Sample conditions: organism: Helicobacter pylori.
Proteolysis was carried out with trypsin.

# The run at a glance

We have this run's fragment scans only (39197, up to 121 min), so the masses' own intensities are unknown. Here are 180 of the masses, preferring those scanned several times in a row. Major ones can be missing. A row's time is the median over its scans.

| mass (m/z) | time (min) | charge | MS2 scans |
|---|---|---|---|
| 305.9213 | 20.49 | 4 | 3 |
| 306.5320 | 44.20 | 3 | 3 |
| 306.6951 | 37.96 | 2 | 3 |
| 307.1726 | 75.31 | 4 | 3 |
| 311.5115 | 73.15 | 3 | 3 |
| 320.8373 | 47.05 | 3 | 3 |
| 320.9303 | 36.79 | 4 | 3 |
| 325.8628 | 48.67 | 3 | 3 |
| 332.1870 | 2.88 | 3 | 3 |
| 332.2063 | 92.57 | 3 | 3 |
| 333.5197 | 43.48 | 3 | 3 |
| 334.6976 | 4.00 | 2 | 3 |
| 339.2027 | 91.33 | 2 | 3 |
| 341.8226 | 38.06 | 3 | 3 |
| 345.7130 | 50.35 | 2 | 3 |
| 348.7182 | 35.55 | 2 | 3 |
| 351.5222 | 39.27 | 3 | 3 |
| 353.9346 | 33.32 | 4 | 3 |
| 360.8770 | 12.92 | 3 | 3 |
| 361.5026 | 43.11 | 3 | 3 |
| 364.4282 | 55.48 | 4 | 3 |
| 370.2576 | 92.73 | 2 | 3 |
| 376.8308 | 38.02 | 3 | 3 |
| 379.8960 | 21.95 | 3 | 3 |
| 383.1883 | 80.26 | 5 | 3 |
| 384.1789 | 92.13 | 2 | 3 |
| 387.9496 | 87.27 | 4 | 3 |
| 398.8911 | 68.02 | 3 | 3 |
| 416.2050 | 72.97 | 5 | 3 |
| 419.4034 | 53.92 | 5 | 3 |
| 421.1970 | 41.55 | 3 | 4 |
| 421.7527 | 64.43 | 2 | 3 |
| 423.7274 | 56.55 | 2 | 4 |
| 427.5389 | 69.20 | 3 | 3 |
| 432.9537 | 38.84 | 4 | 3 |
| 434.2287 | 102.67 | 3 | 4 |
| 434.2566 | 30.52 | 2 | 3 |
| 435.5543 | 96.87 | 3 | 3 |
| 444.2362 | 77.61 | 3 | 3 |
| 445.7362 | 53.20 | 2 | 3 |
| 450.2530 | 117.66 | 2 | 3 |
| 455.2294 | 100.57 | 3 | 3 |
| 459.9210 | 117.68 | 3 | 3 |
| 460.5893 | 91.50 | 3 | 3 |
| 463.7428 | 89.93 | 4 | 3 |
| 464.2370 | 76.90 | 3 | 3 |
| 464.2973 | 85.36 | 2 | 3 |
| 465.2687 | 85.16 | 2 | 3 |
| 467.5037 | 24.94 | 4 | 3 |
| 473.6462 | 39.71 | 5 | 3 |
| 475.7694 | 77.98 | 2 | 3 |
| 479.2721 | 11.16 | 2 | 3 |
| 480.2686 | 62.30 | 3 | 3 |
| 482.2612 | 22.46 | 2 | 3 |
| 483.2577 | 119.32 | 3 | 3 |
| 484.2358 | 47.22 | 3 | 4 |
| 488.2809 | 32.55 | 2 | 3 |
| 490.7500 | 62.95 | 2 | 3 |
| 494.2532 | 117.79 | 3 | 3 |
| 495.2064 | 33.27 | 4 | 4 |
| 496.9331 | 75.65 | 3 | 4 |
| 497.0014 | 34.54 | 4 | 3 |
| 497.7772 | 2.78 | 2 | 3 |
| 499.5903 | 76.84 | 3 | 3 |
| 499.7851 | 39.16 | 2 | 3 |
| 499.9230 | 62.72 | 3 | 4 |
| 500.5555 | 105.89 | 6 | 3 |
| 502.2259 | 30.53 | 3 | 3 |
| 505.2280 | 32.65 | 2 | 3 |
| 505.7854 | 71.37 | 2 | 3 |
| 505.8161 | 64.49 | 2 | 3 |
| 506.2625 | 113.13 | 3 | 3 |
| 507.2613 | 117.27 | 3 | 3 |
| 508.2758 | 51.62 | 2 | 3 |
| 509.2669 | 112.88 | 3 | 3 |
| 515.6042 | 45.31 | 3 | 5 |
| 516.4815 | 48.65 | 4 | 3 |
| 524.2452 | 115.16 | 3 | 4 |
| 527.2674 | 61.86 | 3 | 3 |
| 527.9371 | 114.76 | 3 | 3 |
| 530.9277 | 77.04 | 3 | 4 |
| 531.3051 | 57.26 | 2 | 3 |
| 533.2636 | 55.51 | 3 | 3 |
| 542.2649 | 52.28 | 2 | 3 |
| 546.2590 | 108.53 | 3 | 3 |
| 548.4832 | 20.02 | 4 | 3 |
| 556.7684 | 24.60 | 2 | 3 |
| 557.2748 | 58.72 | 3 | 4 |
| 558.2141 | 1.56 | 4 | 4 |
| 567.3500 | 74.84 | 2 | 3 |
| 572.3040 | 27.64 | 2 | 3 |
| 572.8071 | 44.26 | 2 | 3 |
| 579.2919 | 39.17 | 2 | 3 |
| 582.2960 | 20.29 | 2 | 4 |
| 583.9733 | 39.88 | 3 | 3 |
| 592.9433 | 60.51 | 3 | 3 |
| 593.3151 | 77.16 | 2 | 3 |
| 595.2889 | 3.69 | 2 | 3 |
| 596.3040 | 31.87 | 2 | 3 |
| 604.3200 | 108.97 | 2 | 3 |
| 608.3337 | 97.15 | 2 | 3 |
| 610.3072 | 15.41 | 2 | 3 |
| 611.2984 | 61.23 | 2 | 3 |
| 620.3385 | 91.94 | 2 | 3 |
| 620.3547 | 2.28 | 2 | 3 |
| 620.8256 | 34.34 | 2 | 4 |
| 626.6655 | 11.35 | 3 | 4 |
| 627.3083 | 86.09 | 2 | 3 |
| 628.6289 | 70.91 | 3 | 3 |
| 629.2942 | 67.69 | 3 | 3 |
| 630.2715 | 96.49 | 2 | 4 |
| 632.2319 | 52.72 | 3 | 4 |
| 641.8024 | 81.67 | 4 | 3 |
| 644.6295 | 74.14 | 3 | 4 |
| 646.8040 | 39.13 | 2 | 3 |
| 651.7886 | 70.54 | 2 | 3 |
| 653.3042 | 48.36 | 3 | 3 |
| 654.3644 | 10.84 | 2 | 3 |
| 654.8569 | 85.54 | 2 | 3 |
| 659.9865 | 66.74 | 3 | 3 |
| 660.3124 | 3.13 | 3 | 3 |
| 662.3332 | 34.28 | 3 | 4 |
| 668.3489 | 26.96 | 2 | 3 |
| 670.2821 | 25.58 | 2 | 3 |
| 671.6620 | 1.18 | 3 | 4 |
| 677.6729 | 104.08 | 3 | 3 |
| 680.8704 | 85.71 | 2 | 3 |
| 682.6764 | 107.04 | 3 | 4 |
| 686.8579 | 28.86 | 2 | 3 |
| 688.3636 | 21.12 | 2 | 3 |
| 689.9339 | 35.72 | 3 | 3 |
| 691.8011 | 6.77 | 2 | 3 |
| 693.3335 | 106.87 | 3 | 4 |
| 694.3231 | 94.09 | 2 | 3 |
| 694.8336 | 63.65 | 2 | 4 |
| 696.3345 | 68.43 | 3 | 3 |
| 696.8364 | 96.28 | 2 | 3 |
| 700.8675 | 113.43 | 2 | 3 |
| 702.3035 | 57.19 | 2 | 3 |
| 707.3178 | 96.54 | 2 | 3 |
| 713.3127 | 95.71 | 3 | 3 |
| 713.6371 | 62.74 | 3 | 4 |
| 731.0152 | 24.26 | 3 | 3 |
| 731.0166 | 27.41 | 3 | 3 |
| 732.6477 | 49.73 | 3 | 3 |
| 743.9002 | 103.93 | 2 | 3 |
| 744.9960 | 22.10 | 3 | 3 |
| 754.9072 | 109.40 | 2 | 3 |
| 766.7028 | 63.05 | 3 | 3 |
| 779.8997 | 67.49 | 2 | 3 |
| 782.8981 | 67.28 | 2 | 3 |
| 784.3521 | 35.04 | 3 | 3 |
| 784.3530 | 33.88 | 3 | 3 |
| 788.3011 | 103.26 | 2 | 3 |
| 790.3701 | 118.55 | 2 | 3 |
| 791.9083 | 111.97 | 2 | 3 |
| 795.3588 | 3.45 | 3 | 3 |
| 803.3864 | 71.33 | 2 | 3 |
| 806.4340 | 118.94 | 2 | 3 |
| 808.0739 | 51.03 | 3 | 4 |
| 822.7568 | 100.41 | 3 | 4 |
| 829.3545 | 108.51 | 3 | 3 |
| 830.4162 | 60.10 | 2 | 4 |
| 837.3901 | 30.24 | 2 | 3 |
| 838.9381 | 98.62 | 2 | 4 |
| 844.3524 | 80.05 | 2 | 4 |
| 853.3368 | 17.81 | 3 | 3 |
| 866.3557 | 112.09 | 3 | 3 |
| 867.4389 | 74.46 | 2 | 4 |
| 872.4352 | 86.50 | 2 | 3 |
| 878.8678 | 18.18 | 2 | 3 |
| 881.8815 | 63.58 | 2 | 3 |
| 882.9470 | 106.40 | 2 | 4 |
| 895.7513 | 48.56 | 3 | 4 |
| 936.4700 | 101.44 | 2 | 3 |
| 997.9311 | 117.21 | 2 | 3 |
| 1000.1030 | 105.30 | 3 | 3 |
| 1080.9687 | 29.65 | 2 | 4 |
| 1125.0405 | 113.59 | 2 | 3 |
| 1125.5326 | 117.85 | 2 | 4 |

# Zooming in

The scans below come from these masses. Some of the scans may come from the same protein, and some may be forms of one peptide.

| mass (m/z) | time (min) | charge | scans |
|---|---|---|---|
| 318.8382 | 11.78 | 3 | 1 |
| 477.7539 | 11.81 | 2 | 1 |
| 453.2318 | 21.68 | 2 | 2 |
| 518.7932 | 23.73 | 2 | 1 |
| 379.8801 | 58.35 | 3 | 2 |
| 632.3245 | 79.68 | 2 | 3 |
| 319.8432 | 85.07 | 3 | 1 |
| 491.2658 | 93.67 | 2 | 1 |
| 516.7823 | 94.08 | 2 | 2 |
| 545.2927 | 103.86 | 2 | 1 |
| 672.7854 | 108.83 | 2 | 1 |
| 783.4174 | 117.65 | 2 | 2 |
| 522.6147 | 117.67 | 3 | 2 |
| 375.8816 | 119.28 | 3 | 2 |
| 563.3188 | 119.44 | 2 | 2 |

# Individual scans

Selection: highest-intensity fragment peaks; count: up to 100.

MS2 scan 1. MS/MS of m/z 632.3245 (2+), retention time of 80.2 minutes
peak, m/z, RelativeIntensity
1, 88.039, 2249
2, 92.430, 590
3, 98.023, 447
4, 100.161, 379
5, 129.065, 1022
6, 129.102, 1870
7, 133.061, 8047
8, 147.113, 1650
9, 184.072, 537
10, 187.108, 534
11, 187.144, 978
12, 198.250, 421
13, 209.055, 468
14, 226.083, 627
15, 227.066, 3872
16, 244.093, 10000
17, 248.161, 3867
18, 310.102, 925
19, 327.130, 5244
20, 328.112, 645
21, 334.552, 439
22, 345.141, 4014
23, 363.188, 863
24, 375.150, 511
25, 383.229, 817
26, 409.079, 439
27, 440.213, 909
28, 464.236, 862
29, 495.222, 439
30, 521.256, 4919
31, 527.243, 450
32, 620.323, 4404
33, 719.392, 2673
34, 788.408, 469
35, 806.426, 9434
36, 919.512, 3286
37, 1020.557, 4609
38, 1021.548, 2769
Peptide candidates:
- DQTLSVVGTDTK 99%
From: a variant or close relative of Beta sliding clamp (HK440_04945, A0AAE7AR84)
Ions assigned:
ion	m/z
y1	147.113
y2	248.161
y3	363.188
y4	464.236
y5	521.256
y6	620.323
y7	719.392
y8	806.426
y9	919.512
y10	1020.557
b2	244.093
b3	345.141
y1-H2O	129.102
y8-H2O	788.408
b2-H2O	226.083
b2-NH3	227.066
b3-H2O	327.130
b3-NH3	328.112
b4-H2O	440.213
b5-H2O	527.243
a1	88.039
int. SV	187.108
int. GTDT	375.150

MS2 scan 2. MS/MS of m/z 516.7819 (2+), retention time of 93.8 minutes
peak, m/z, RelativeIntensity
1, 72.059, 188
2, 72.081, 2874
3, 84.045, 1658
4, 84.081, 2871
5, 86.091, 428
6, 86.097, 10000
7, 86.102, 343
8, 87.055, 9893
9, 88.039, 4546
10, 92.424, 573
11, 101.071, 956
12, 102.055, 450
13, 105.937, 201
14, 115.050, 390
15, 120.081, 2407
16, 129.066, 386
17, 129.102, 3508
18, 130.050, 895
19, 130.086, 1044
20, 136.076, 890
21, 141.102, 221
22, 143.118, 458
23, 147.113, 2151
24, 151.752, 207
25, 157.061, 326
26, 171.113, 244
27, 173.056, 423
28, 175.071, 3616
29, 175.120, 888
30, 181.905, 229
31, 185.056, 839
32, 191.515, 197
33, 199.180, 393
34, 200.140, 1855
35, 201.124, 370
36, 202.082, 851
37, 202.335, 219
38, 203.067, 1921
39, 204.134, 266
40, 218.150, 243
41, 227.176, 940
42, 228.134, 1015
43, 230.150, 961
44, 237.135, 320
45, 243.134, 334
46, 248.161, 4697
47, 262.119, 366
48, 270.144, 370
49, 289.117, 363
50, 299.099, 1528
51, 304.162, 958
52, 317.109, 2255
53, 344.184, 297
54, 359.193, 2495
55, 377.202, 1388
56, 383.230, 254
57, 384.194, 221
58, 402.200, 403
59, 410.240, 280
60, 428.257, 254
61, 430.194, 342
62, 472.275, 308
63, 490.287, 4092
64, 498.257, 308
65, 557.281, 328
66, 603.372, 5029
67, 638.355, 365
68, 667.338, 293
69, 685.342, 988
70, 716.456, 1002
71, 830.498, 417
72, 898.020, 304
Peptide candidates:
- DSNIILETK 99%
From: Beta sliding clamp (HK440_04945, A0AAE7AR84)
Ions assigned:
ion	m/z
y1	147.113
y2	248.161
y3	377.202
y4	490.287
y5	603.372
y6	716.456
y7	830.498
b2	203.067
b3	317.109
b4	430.194
y1-H2O	129.102
y1-NH3	130.086
y2-H2O	230.150
y3-H2O	359.193
y4-H2O	472.275
y4-NH3++	237.135
b2-H2O	185.056
b3-H2O	299.099
b6-H2O	638.355
a1	88.039
a2	175.071
a3	289.117
a4	402.200
int. II-CO	199.180
int. NI-CO	200.140
int. SN	202.082
int. II	227.176
int. NI	228.134
int. LE	243.134
int. LET	344.184
imm E-H2O	84.045
imm K-NH3	84.081
imm L/I	86.097
imm N	87.055
imm E	102.055

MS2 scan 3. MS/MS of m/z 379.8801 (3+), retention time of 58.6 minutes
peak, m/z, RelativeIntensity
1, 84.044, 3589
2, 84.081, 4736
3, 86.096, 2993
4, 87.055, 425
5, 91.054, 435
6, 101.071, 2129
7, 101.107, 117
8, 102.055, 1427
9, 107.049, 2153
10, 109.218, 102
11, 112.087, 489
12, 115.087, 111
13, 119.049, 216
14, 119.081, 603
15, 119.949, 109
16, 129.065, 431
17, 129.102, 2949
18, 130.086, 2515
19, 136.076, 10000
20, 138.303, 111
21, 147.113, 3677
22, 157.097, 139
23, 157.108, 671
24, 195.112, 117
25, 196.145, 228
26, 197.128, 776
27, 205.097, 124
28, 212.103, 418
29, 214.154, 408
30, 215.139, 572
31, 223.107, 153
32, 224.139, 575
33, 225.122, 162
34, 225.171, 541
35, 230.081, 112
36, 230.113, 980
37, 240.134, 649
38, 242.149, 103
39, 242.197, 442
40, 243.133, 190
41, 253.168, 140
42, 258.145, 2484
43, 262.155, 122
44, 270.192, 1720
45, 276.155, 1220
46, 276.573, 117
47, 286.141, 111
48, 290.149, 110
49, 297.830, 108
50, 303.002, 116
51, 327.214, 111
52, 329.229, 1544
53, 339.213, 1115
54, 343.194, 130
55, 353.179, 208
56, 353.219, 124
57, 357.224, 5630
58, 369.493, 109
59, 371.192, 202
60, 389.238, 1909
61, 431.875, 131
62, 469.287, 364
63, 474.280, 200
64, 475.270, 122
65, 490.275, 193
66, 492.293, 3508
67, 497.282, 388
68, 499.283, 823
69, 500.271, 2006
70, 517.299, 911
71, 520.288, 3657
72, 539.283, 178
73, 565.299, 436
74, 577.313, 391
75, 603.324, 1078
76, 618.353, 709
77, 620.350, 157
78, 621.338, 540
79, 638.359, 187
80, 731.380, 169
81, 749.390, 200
Peptide candidates:
- RLSYTQLEK 99%
From: Beta sliding clamp (HK440_04945, A0AAE7AR84)
Ions assigned:
ion	m/z
y1	147.113
y2	276.155
y3	389.238
y4	517.299
b2	270.192
b3	357.224
b4	520.288
b5	621.338
b6	749.390
y1-H2O	129.102
y1-NH3	130.086
y2-H2O	258.145
y4-H2O	499.283
y4-NH3	500.271
b2-NH3	253.168
b3-H2O	339.213
b5-H2O	603.324
b6-H2O	731.380
a2	242.197
a3	329.229
a4	492.293
int. TQ-H2O	212.103
int. QL-CO	214.154
int. LE-CO	215.139
int. LE-H2O	225.122
int. TQ	230.113
int. QL	242.149
int. LE	243.133
int. QLE-H2O	353.179
int. QLE	371.192
imm E-H2O	84.044
imm K-NH3	84.081
imm L/I	86.096
imm Q	101.071
imm K	101.107
imm E	102.055
imm R-NH3	112.087
imm Y	136.076

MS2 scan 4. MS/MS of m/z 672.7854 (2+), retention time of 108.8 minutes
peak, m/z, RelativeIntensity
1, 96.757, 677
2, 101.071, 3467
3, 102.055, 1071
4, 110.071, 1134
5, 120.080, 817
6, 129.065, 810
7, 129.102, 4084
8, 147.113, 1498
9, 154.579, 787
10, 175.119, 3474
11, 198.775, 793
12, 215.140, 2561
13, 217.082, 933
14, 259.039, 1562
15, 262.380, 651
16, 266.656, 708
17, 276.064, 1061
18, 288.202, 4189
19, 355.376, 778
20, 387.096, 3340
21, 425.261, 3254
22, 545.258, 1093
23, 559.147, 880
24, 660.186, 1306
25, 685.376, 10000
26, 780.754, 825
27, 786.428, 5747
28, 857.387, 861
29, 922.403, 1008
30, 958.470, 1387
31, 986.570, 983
Peptide candidates:
- C[+39.9949]DQGDTPYHLR 75%
From: site-specific DNA-methyltransferase (adenine-specific) (ECC12_00220, A0A438PXS1), if the peptide is right
Ions assigned:
ion	m/z
y1	175.119
y2	288.202
y3	425.261
y5	685.376
y6	786.428
y8	958.470
b2	259.039
b3	387.096
b5	559.147
b6	660.186
int. DT	217.082
imm Q	101.071
imm H	110.071

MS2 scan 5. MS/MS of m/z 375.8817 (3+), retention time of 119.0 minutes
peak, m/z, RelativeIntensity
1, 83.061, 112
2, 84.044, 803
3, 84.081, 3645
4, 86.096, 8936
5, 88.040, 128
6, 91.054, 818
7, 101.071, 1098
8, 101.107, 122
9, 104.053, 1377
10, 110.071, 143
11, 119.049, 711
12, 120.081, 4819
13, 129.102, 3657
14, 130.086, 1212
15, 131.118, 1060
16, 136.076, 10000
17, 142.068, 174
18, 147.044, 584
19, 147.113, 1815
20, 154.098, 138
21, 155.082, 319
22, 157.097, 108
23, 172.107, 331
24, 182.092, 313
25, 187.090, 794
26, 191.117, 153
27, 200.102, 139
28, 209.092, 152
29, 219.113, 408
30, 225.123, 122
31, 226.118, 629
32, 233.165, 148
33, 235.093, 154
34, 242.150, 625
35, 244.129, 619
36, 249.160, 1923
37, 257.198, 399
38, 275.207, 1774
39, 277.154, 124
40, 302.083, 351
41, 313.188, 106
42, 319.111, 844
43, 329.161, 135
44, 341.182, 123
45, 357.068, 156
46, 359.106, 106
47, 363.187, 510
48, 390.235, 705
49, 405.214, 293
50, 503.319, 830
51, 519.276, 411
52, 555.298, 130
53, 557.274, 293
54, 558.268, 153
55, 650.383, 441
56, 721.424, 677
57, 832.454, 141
Peptide candidates:
- YLQAFLDKK 99%
From: Beta sliding clamp (HK440_04945, A0AAE7AR84)
Ions assigned:
ion	m/z
y1	147.113
y2	275.207
y3	390.235
y4	503.319
y5	650.383
y6	721.424
b2	277.154
b3	405.214
y1-H2O	129.102
y1-NH3	130.086
y2-H2O	257.198
y7-NH3	832.454
a2	249.160
int. QA-CO	172.107
int. AF-CO	191.117
int. QA	200.102
int. AF	219.113
int. LQ	242.150
int. DK	244.129
int. LQA	313.188
imm Q-NH3	84.044
imm K-NH3	84.081
imm L/I	86.096
imm D	88.040
imm Q	101.071
imm K	101.107
imm F	120.081
imm Y	136.076

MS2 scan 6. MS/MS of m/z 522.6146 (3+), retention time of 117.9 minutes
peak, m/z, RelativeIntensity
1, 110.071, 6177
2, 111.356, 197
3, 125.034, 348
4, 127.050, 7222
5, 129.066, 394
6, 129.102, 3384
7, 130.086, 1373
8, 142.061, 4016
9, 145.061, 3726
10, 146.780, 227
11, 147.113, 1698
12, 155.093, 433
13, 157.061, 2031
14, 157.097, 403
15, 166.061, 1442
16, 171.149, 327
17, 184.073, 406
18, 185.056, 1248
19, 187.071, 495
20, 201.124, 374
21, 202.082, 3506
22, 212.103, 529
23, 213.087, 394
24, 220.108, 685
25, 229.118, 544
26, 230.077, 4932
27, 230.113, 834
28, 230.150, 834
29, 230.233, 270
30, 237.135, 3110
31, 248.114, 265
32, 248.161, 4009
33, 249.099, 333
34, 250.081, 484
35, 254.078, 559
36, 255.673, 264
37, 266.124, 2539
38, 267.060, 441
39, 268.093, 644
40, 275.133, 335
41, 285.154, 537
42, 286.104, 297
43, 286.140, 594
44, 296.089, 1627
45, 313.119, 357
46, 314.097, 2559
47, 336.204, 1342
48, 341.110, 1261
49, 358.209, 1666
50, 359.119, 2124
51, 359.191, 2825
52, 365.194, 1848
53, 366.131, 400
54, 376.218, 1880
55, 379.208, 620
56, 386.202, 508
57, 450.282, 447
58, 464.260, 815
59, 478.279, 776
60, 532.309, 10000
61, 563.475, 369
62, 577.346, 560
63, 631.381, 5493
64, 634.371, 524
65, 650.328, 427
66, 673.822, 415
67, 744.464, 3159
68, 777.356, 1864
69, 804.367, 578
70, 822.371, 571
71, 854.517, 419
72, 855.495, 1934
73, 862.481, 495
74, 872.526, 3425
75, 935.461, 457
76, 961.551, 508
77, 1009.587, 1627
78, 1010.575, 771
Peptide candidates:
- [+57.0215]-DGEVVHQLVGVQTK 65%
- D[+57.0215]GEVVHQLVGVQTK 5%
From: Thioredoxin (trxA, P66928), if the peptide is right
Ions assigned under the best match:
ion	m/z
y1	147.113
y2	248.161
y3	376.218
y5	532.309
y6	631.381
y7	744.464
y8	872.526
y9	1009.587
b2	230.077
b3	359.119
b7	822.371
b8	935.461
y1-H2O	129.102
y1-NH3	130.086
y2-H2O	230.150
y3-H2O	358.209
y3-NH3	359.191
y8-H2O	854.517
y8-NH3	855.495
b3-H2O	341.110
b7-H2O	804.367
a1	145.061
a2	202.082
int. VG	157.097
int. GE	187.071
int. EV-CO	201.124
int. QT-H2O	212.103
int. EV	229.118
int. QT	230.113
int. VH	237.135
int. HQ	266.124
int. GVQ	285.154
int. GEV	286.140
int. VVH	336.204
int. VHQ	365.194
int. HQL	379.208
int. GVQT	386.202
int. VVHQ	464.260
int. VHQL	478.279
imm H	110.071

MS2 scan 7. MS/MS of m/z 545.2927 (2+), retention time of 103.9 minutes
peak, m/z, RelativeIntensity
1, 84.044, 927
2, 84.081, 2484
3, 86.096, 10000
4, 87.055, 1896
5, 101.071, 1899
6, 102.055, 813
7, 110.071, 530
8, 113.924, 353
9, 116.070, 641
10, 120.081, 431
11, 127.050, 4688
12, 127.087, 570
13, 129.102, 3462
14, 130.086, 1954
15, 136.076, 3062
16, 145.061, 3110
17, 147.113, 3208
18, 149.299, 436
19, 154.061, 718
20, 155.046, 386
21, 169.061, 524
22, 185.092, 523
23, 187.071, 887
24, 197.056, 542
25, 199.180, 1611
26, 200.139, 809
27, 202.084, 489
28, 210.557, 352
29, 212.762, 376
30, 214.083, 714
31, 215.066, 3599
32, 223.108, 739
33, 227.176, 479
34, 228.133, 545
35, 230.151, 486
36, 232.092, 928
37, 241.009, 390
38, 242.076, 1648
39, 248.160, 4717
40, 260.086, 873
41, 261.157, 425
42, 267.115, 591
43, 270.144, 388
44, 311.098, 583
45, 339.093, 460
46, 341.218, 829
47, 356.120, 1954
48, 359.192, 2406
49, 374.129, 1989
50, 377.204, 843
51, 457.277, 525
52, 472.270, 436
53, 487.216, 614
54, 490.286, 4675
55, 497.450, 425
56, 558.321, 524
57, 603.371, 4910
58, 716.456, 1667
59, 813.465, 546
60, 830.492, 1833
Against scan 2, this peptide measures about 57.02 Da heavier. The peaks in common include scan 2's y1, y2, y3, y4, y5, y6 and y7. Shifted by that mass: that scan's b2 to 260.086, b3 to 374.129, b4 to 487.216.
Peptide candidates:
- [+57.0215]-DSNIILETK 65%
- D[+57.0215]SNIILETK 5%
From: Beta sliding clamp (HK440_04945, A0AAE7AR84), if the peptide is right
Ions assigned under the best match:
ion	m/z
y1	147.113
y2	248.160
y3	377.204
y4	490.286
y5	603.371
y6	716.456
y7	830.492
b2	260.086
b3	374.129
b4	487.216
y1-H2O	129.102
y1-NH3	130.086
y2-H2O	230.151
y3-H2O	359.192
y4-H2O	472.270
y7-NH3	813.465
b2-H2O	242.076
b3-H2O	356.120
a1	145.061
a2	232.092
int. II-CO	199.180
int. NI-CO	200.139
int. SN	202.084
int. II	227.176
int. NI	228.133
int. NII	341.218
imm E-H2O	84.044
imm K-NH3	84.081
imm L/I	86.096
imm N	87.055
imm E	102.055

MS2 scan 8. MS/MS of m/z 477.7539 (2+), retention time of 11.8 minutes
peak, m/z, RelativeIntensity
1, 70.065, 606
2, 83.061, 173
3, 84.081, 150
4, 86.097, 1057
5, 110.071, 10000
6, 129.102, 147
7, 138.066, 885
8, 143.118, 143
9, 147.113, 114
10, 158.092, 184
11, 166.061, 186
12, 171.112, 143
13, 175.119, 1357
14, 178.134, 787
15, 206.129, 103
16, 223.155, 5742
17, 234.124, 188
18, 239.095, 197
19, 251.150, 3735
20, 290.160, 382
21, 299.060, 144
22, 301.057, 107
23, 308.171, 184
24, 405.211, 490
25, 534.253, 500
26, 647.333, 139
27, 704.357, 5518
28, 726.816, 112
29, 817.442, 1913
Peptide candidates:
- HLGLETER 99%
From: UDP-N-acetylmuramoyl-tripeptide--D-alanyl-D-alanine ligase (EC547_00285, A0AB37V2E2)
Ions assigned:
ion	m/z
y1	175.119
y3	405.211
y4	534.253
y5	647.333
y6	704.357
y7	817.442
b2	251.150
b3	308.171
y1-NH3	158.092
b3-H2O	290.160
a2	223.155
int. LG-CO	143.118
int. LG	171.112
imm L/I	86.097
imm H	110.071

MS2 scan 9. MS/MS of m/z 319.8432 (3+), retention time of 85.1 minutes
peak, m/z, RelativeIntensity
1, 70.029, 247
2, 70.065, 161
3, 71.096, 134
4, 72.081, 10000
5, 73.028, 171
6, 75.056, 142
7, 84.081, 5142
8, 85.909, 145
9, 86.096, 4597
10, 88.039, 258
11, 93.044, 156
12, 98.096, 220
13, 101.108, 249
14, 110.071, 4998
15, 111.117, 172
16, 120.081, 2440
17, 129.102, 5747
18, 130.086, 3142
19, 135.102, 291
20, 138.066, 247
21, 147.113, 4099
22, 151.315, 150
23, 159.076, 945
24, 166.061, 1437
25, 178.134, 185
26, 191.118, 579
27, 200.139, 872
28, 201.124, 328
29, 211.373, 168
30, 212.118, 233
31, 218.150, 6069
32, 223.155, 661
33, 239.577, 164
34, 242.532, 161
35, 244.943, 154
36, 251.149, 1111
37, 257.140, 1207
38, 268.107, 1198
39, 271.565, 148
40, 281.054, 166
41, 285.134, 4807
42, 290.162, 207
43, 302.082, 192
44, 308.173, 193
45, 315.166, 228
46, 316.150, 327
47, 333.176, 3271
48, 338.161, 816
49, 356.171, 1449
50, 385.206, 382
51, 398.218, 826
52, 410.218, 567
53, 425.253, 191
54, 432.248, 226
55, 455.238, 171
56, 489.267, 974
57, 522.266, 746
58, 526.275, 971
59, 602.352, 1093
Peptide candidates:
- AFHLGVN[+0.9840]AK 99%
From: Beta sliding clamp (HK440_04945, A0AAE7AR84)
Ions assigned:
ion	m/z
y1	147.113
y2	218.150
y3	333.176
y4	432.248
y5	489.267
y6	602.352
b3	356.171
b5	526.275
y1-H2O	129.102
y1-NH3	130.086
y2-H2O	200.139
y2-NH3	201.124
y3-H2O	315.166
y3-NH3	316.150
b3-H2O	338.161
a2	191.118
int. HL-CO	223.155
int. HL	251.149
int. FH-CO	257.140
int. FH	285.134
int. HLG	308.173
int. LGVN[+0.9840]	385.206
int. FHL	398.218
int. FHLG	455.238
imm V	72.081
imm K-NH3	84.081
imm L/I	86.096
imm K	101.108
imm H	110.071
imm F	120.081

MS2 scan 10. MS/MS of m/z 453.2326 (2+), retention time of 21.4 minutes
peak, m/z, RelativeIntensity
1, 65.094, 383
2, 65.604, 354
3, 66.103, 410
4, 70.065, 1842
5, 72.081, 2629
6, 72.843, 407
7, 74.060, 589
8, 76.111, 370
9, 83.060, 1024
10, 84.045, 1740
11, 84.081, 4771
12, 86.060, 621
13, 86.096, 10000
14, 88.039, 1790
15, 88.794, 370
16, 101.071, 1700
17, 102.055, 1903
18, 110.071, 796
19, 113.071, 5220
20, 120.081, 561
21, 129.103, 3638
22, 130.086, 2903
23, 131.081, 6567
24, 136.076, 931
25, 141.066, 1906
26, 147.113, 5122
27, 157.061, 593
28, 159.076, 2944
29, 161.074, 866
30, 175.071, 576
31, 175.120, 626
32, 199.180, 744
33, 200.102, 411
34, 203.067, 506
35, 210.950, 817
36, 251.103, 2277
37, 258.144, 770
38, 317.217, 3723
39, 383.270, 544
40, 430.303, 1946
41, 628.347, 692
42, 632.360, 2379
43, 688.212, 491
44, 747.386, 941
Peptide candidates:
- ASDSDIGLK 98%
From: Beta sliding clamp (HK440_04945, A0AAE7AR84)
Ions assigned:
ion	m/z
y1	147.113
y3	317.217
y4	430.303
y6	632.360
y7	747.386
b2	159.076
y1-H2O	129.103
y1-NH3	130.086
b2-H2O	141.066
a2	131.081
int. SD-CO	175.071
int. SD	203.067
imm K-NH3	84.081
imm L/I	86.096
imm D	88.039

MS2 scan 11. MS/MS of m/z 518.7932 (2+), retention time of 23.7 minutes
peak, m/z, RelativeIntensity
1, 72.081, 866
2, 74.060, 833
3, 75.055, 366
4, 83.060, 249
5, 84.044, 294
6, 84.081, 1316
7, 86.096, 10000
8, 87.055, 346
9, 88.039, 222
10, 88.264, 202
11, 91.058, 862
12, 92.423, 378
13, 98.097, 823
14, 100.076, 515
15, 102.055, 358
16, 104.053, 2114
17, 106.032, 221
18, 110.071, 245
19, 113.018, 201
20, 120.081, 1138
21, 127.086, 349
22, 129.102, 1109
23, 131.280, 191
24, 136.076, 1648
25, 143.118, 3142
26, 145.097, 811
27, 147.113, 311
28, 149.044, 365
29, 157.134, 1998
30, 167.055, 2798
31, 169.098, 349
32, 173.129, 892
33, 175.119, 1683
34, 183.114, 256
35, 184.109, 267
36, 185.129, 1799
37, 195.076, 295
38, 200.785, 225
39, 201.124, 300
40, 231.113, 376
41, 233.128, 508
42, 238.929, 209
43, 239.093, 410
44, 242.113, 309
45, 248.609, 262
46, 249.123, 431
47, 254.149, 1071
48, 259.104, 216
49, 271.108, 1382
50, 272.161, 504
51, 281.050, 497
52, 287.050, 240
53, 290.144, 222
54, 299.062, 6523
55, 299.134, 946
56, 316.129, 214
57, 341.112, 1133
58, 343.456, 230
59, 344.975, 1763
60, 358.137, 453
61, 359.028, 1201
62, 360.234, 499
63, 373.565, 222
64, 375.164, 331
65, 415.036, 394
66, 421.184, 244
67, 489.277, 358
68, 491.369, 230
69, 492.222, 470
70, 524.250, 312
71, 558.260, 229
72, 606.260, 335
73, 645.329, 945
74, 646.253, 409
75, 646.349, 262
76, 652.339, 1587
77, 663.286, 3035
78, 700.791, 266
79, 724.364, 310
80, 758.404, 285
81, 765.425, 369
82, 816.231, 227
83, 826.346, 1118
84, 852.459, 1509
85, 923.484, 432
Peptide candidates:
- LASLYEGRK 99%
From: UDP-N-acetylmuramoyl-tripeptide--D-alanyl-D-alanine ligase (EC547_00285, A0AB37V2E2)
Ions assigned:
ion	m/z
y1	147.113
y3	360.234
y4	489.277
y5	652.339
y6	765.425
y7	852.459
y8	923.484
b2	185.129
b3	272.161
y1-H2O	129.102
b3-H2O	254.149
a2	157.134
imm E-H2O	84.044
imm K-NH3	84.081
imm L/I	86.096
imm E	102.055
imm Y	136.076

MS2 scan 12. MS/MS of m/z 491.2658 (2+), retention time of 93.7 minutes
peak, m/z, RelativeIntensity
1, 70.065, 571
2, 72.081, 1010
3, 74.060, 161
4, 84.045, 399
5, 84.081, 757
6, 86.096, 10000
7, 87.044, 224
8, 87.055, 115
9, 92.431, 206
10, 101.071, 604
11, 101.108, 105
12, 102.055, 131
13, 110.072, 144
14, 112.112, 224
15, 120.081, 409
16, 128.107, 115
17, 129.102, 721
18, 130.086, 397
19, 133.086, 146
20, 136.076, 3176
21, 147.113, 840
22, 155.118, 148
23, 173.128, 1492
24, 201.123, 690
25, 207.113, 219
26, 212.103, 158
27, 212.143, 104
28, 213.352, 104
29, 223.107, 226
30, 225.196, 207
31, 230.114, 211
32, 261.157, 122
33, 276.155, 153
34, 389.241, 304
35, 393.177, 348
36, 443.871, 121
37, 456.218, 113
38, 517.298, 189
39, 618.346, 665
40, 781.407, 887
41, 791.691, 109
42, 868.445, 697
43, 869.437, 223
Against scan 3, the neutral mass is about 156.10 Da lighter. Recurring here: that scan's y1, y2, y3 and y4. Moved by the same mass: that scan's b3 to 201.123 (b2 here).
Peptide candidates:
- LSYTQLEK 99%
From: Beta sliding clamp (HK440_04945, A0AAE7AR84)
Ions assigned:
ion	m/z
y1	147.113
y2	276.155
y3	389.241
y4	517.298
y5	618.346
y6	781.407
y7	868.445
b2	201.123
y1-H2O	129.102
y1-NH3	130.086
a2	173.128
int. TQ-H2O	212.103
int. TQ	230.114
int. YTQ	393.177
imm T	74.060
imm E-H2O	84.045
imm K-NH3	84.081
imm L/I	86.096
imm Q	101.071
imm K	101.108
imm E	102.055
imm Y	136.076

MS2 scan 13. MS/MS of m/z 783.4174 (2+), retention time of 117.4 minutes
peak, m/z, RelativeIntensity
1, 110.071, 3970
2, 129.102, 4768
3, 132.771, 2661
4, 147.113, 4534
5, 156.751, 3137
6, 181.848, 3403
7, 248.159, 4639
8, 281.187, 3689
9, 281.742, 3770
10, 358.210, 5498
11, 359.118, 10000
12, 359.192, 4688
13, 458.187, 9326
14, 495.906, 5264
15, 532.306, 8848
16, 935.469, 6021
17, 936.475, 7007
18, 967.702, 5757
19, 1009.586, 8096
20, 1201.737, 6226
Peptide candidates:
- [+57.0215]-DGEVVHQLVGVQTK 60%
- DGE[+57.0215]VVHQLVGVQTK 10%
- D[+57.0215]GEVVHQLVGVQTK 5%
From: Thioredoxin (trxA, P66928), if the peptide is right
Ions assigned under the best match:
ion	m/z
y1	147.113
y2	248.159
y5	532.306
y9	1009.586
b3	359.118
b4	458.187
b8	935.469
y1-H2O	129.102
y3-H2O	358.210
y3-NH3	359.192
imm H	110.071
b8 13C	936.475

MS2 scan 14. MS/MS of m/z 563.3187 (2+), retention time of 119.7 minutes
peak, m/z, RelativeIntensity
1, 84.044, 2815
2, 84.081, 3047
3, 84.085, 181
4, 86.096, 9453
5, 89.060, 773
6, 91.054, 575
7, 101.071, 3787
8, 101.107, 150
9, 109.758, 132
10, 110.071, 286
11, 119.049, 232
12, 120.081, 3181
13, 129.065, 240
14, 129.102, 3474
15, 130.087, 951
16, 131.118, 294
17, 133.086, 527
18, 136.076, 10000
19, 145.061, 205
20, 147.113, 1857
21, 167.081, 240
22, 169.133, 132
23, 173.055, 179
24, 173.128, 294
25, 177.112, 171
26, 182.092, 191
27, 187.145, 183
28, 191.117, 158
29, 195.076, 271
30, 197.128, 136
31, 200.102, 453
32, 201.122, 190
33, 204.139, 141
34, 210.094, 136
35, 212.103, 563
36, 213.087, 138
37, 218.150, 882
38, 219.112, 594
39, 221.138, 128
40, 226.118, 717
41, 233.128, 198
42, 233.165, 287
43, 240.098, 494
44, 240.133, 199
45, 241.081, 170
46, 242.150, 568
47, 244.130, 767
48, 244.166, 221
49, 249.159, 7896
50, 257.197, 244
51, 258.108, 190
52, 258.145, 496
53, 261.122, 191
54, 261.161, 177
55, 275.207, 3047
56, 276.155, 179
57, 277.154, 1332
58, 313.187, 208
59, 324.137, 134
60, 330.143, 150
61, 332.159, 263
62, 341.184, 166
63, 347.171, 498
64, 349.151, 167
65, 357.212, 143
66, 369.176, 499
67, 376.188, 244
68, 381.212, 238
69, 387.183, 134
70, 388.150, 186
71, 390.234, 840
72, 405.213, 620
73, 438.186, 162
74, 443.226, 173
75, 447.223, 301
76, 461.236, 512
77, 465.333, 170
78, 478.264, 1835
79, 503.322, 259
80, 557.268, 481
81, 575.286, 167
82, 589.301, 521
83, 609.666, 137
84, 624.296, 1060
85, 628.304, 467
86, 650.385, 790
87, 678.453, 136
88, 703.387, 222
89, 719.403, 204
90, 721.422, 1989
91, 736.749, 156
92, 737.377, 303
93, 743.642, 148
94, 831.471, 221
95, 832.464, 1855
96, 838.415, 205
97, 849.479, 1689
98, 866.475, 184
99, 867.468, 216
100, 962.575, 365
The same neutral mass as scan 5, at another charge. Shared peaks include that scan's b2, b3, y1, y2, y3, y4, y5 and y6.
Peptide candidates:
- YLQAFLDKK 99%
From: Beta sliding clamp (HK440_04945, A0AAE7AR84)
Ions assigned:
ion	m/z
y1	147.113
y2	275.207
y3	390.234
y4	503.322
y5	650.385
y6	721.422
y7	849.479
b2	277.154
b3	405.213
y1-H2O	129.102
y1-NH3	130.087
y2-H2O	257.197
y7-H2O	831.471
a2	249.159
int. AF-CO	191.117
int. QA	200.102
int. AF	219.112
int. FL-CO	233.165
int. LQ	242.150
int. DK	244.130
int. FL	261.161
int. LQA	313.187
int. QAF	347.171
int. LDK	357.212
int. FLD	376.188
int. AFLD	447.223
imm Q-NH3	84.044
imm K-NH3	84.081
imm L/I	86.096
imm Q	101.071
imm K	101.107
imm F	120.081
imm Y	136.076

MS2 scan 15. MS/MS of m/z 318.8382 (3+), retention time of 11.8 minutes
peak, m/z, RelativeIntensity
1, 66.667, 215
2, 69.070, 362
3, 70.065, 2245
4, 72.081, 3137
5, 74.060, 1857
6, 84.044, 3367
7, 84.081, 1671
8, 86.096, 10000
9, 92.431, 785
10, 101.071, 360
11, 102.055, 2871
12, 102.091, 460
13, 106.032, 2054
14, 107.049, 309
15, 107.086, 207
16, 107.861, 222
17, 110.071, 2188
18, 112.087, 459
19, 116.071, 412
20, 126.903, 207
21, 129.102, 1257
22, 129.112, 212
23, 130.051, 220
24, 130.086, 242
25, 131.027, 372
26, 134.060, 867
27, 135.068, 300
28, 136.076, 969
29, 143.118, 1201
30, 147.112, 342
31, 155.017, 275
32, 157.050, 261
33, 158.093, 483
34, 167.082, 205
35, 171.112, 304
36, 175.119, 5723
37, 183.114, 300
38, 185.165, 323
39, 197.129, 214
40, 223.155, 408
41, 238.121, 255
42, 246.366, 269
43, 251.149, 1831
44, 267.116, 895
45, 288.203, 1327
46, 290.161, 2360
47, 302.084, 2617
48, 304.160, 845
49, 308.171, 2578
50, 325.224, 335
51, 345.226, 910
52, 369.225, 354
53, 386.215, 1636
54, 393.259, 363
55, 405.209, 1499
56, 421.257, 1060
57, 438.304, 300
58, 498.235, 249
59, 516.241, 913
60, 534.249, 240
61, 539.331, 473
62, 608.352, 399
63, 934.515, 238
The same neutral mass as scan 8, at another charge and at about the same time. Recurring here: that scan's b2, b3, y1, y3 and y4.
Peptide candidates:
- HLGLETER 99%
From: UDP-N-acetylmuramoyl-tripeptide--D-alanyl-D-alanine ligase (EC547_00285, A0AB37V2E2)
Ions assigned:
ion	m/z
y1	175.119
y2	304.160
y3	405.209
y4	534.249
b2	251.149
b3	308.171
b4	421.257
y1-NH3	158.093
y4-H2O	516.241
b3-H2O	290.161
a2	223.155
a4	393.259
int. LG-CO	143.118
int. LG	171.112
imm T	74.060
imm E-H2O	84.044
imm L/I	86.096
imm E	102.055
imm H	110.071
imm R-NH3	112.087
imm R	129.112

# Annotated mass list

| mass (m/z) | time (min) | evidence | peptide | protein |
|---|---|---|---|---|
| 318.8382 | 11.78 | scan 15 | HLGLETER | UDP-N-acetylmuramoyl-tripeptide--D-alanyl-D-alanine ligase (A0AB37V2E2) |
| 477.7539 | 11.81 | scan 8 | HLGLETER | UDP-N-acetylmuramoyl-tripeptide--D-alanyl-D-alanine ligase (A0AB37V2E2) |
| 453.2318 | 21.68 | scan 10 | ASDSDIGLK | Beta sliding clamp (A0AAE7AR84) |
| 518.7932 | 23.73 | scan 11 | LASLYEGRK | UDP-N-acetylmuramoyl-tripeptide--D-alanyl-D-alanine ligase (A0AB37V2E2) |
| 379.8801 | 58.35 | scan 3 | RLSYTQLEK | Beta sliding clamp (A0AAE7AR84) |
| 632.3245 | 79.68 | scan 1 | DQTLSVVGTDTK | a variant or close relative of Beta sliding clamp (A0AAE7AR84) |
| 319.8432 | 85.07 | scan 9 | AFHLGVN[+0.9840]AK | Beta sliding clamp (A0AAE7AR84) |
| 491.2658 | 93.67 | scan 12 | LSYTQLEK | Beta sliding clamp (A0AAE7AR84) |
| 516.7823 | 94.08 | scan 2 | DSNIILETK | Beta sliding clamp (A0AAE7AR84) |
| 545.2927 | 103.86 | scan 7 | [+57.0215]-DSNIILETK (uncertain) | Beta sliding clamp (A0AAE7AR84), if the peptide is right |
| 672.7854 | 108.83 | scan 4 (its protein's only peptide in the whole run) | C[+39.9949]DQGDTPYHLR (uncertain) | site-specific DNA-methyltransferase (adenine-specific) (A0A438PXS1), if the peptide is right (rests on one peptide) |
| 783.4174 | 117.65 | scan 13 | [+57.0215]-DGEVVHQLVGVQTK (uncertain) | trxA, if the peptide is right |
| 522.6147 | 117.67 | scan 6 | [+57.0215]-DGEVVHQLVGVQTK (uncertain) | trxA, if the peptide is right |
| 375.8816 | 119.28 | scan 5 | YLQAFLDKK | Beta sliding clamp (A0AAE7AR84) |
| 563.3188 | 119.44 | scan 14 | YLQAFLDKK | Beta sliding clamp (A0AAE7AR84) |

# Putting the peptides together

- Scans 1, 2, 3, 5, 9, 10, 12 and 14: 7 peptides of Beta sliding clamp (HK440_04945, A0AAE7AR84) or of its close relatives. Scan 7 may belong here too.
- Scans 8, 11 and 15: 2 peptides of UDP-N-acetylmuramoyl-tripeptide--D-alanyl-D-alanine ligase (EC547_00285, A0AB37V2E2). These scans cover residues 353-360 and 403-411 of its 493 residues.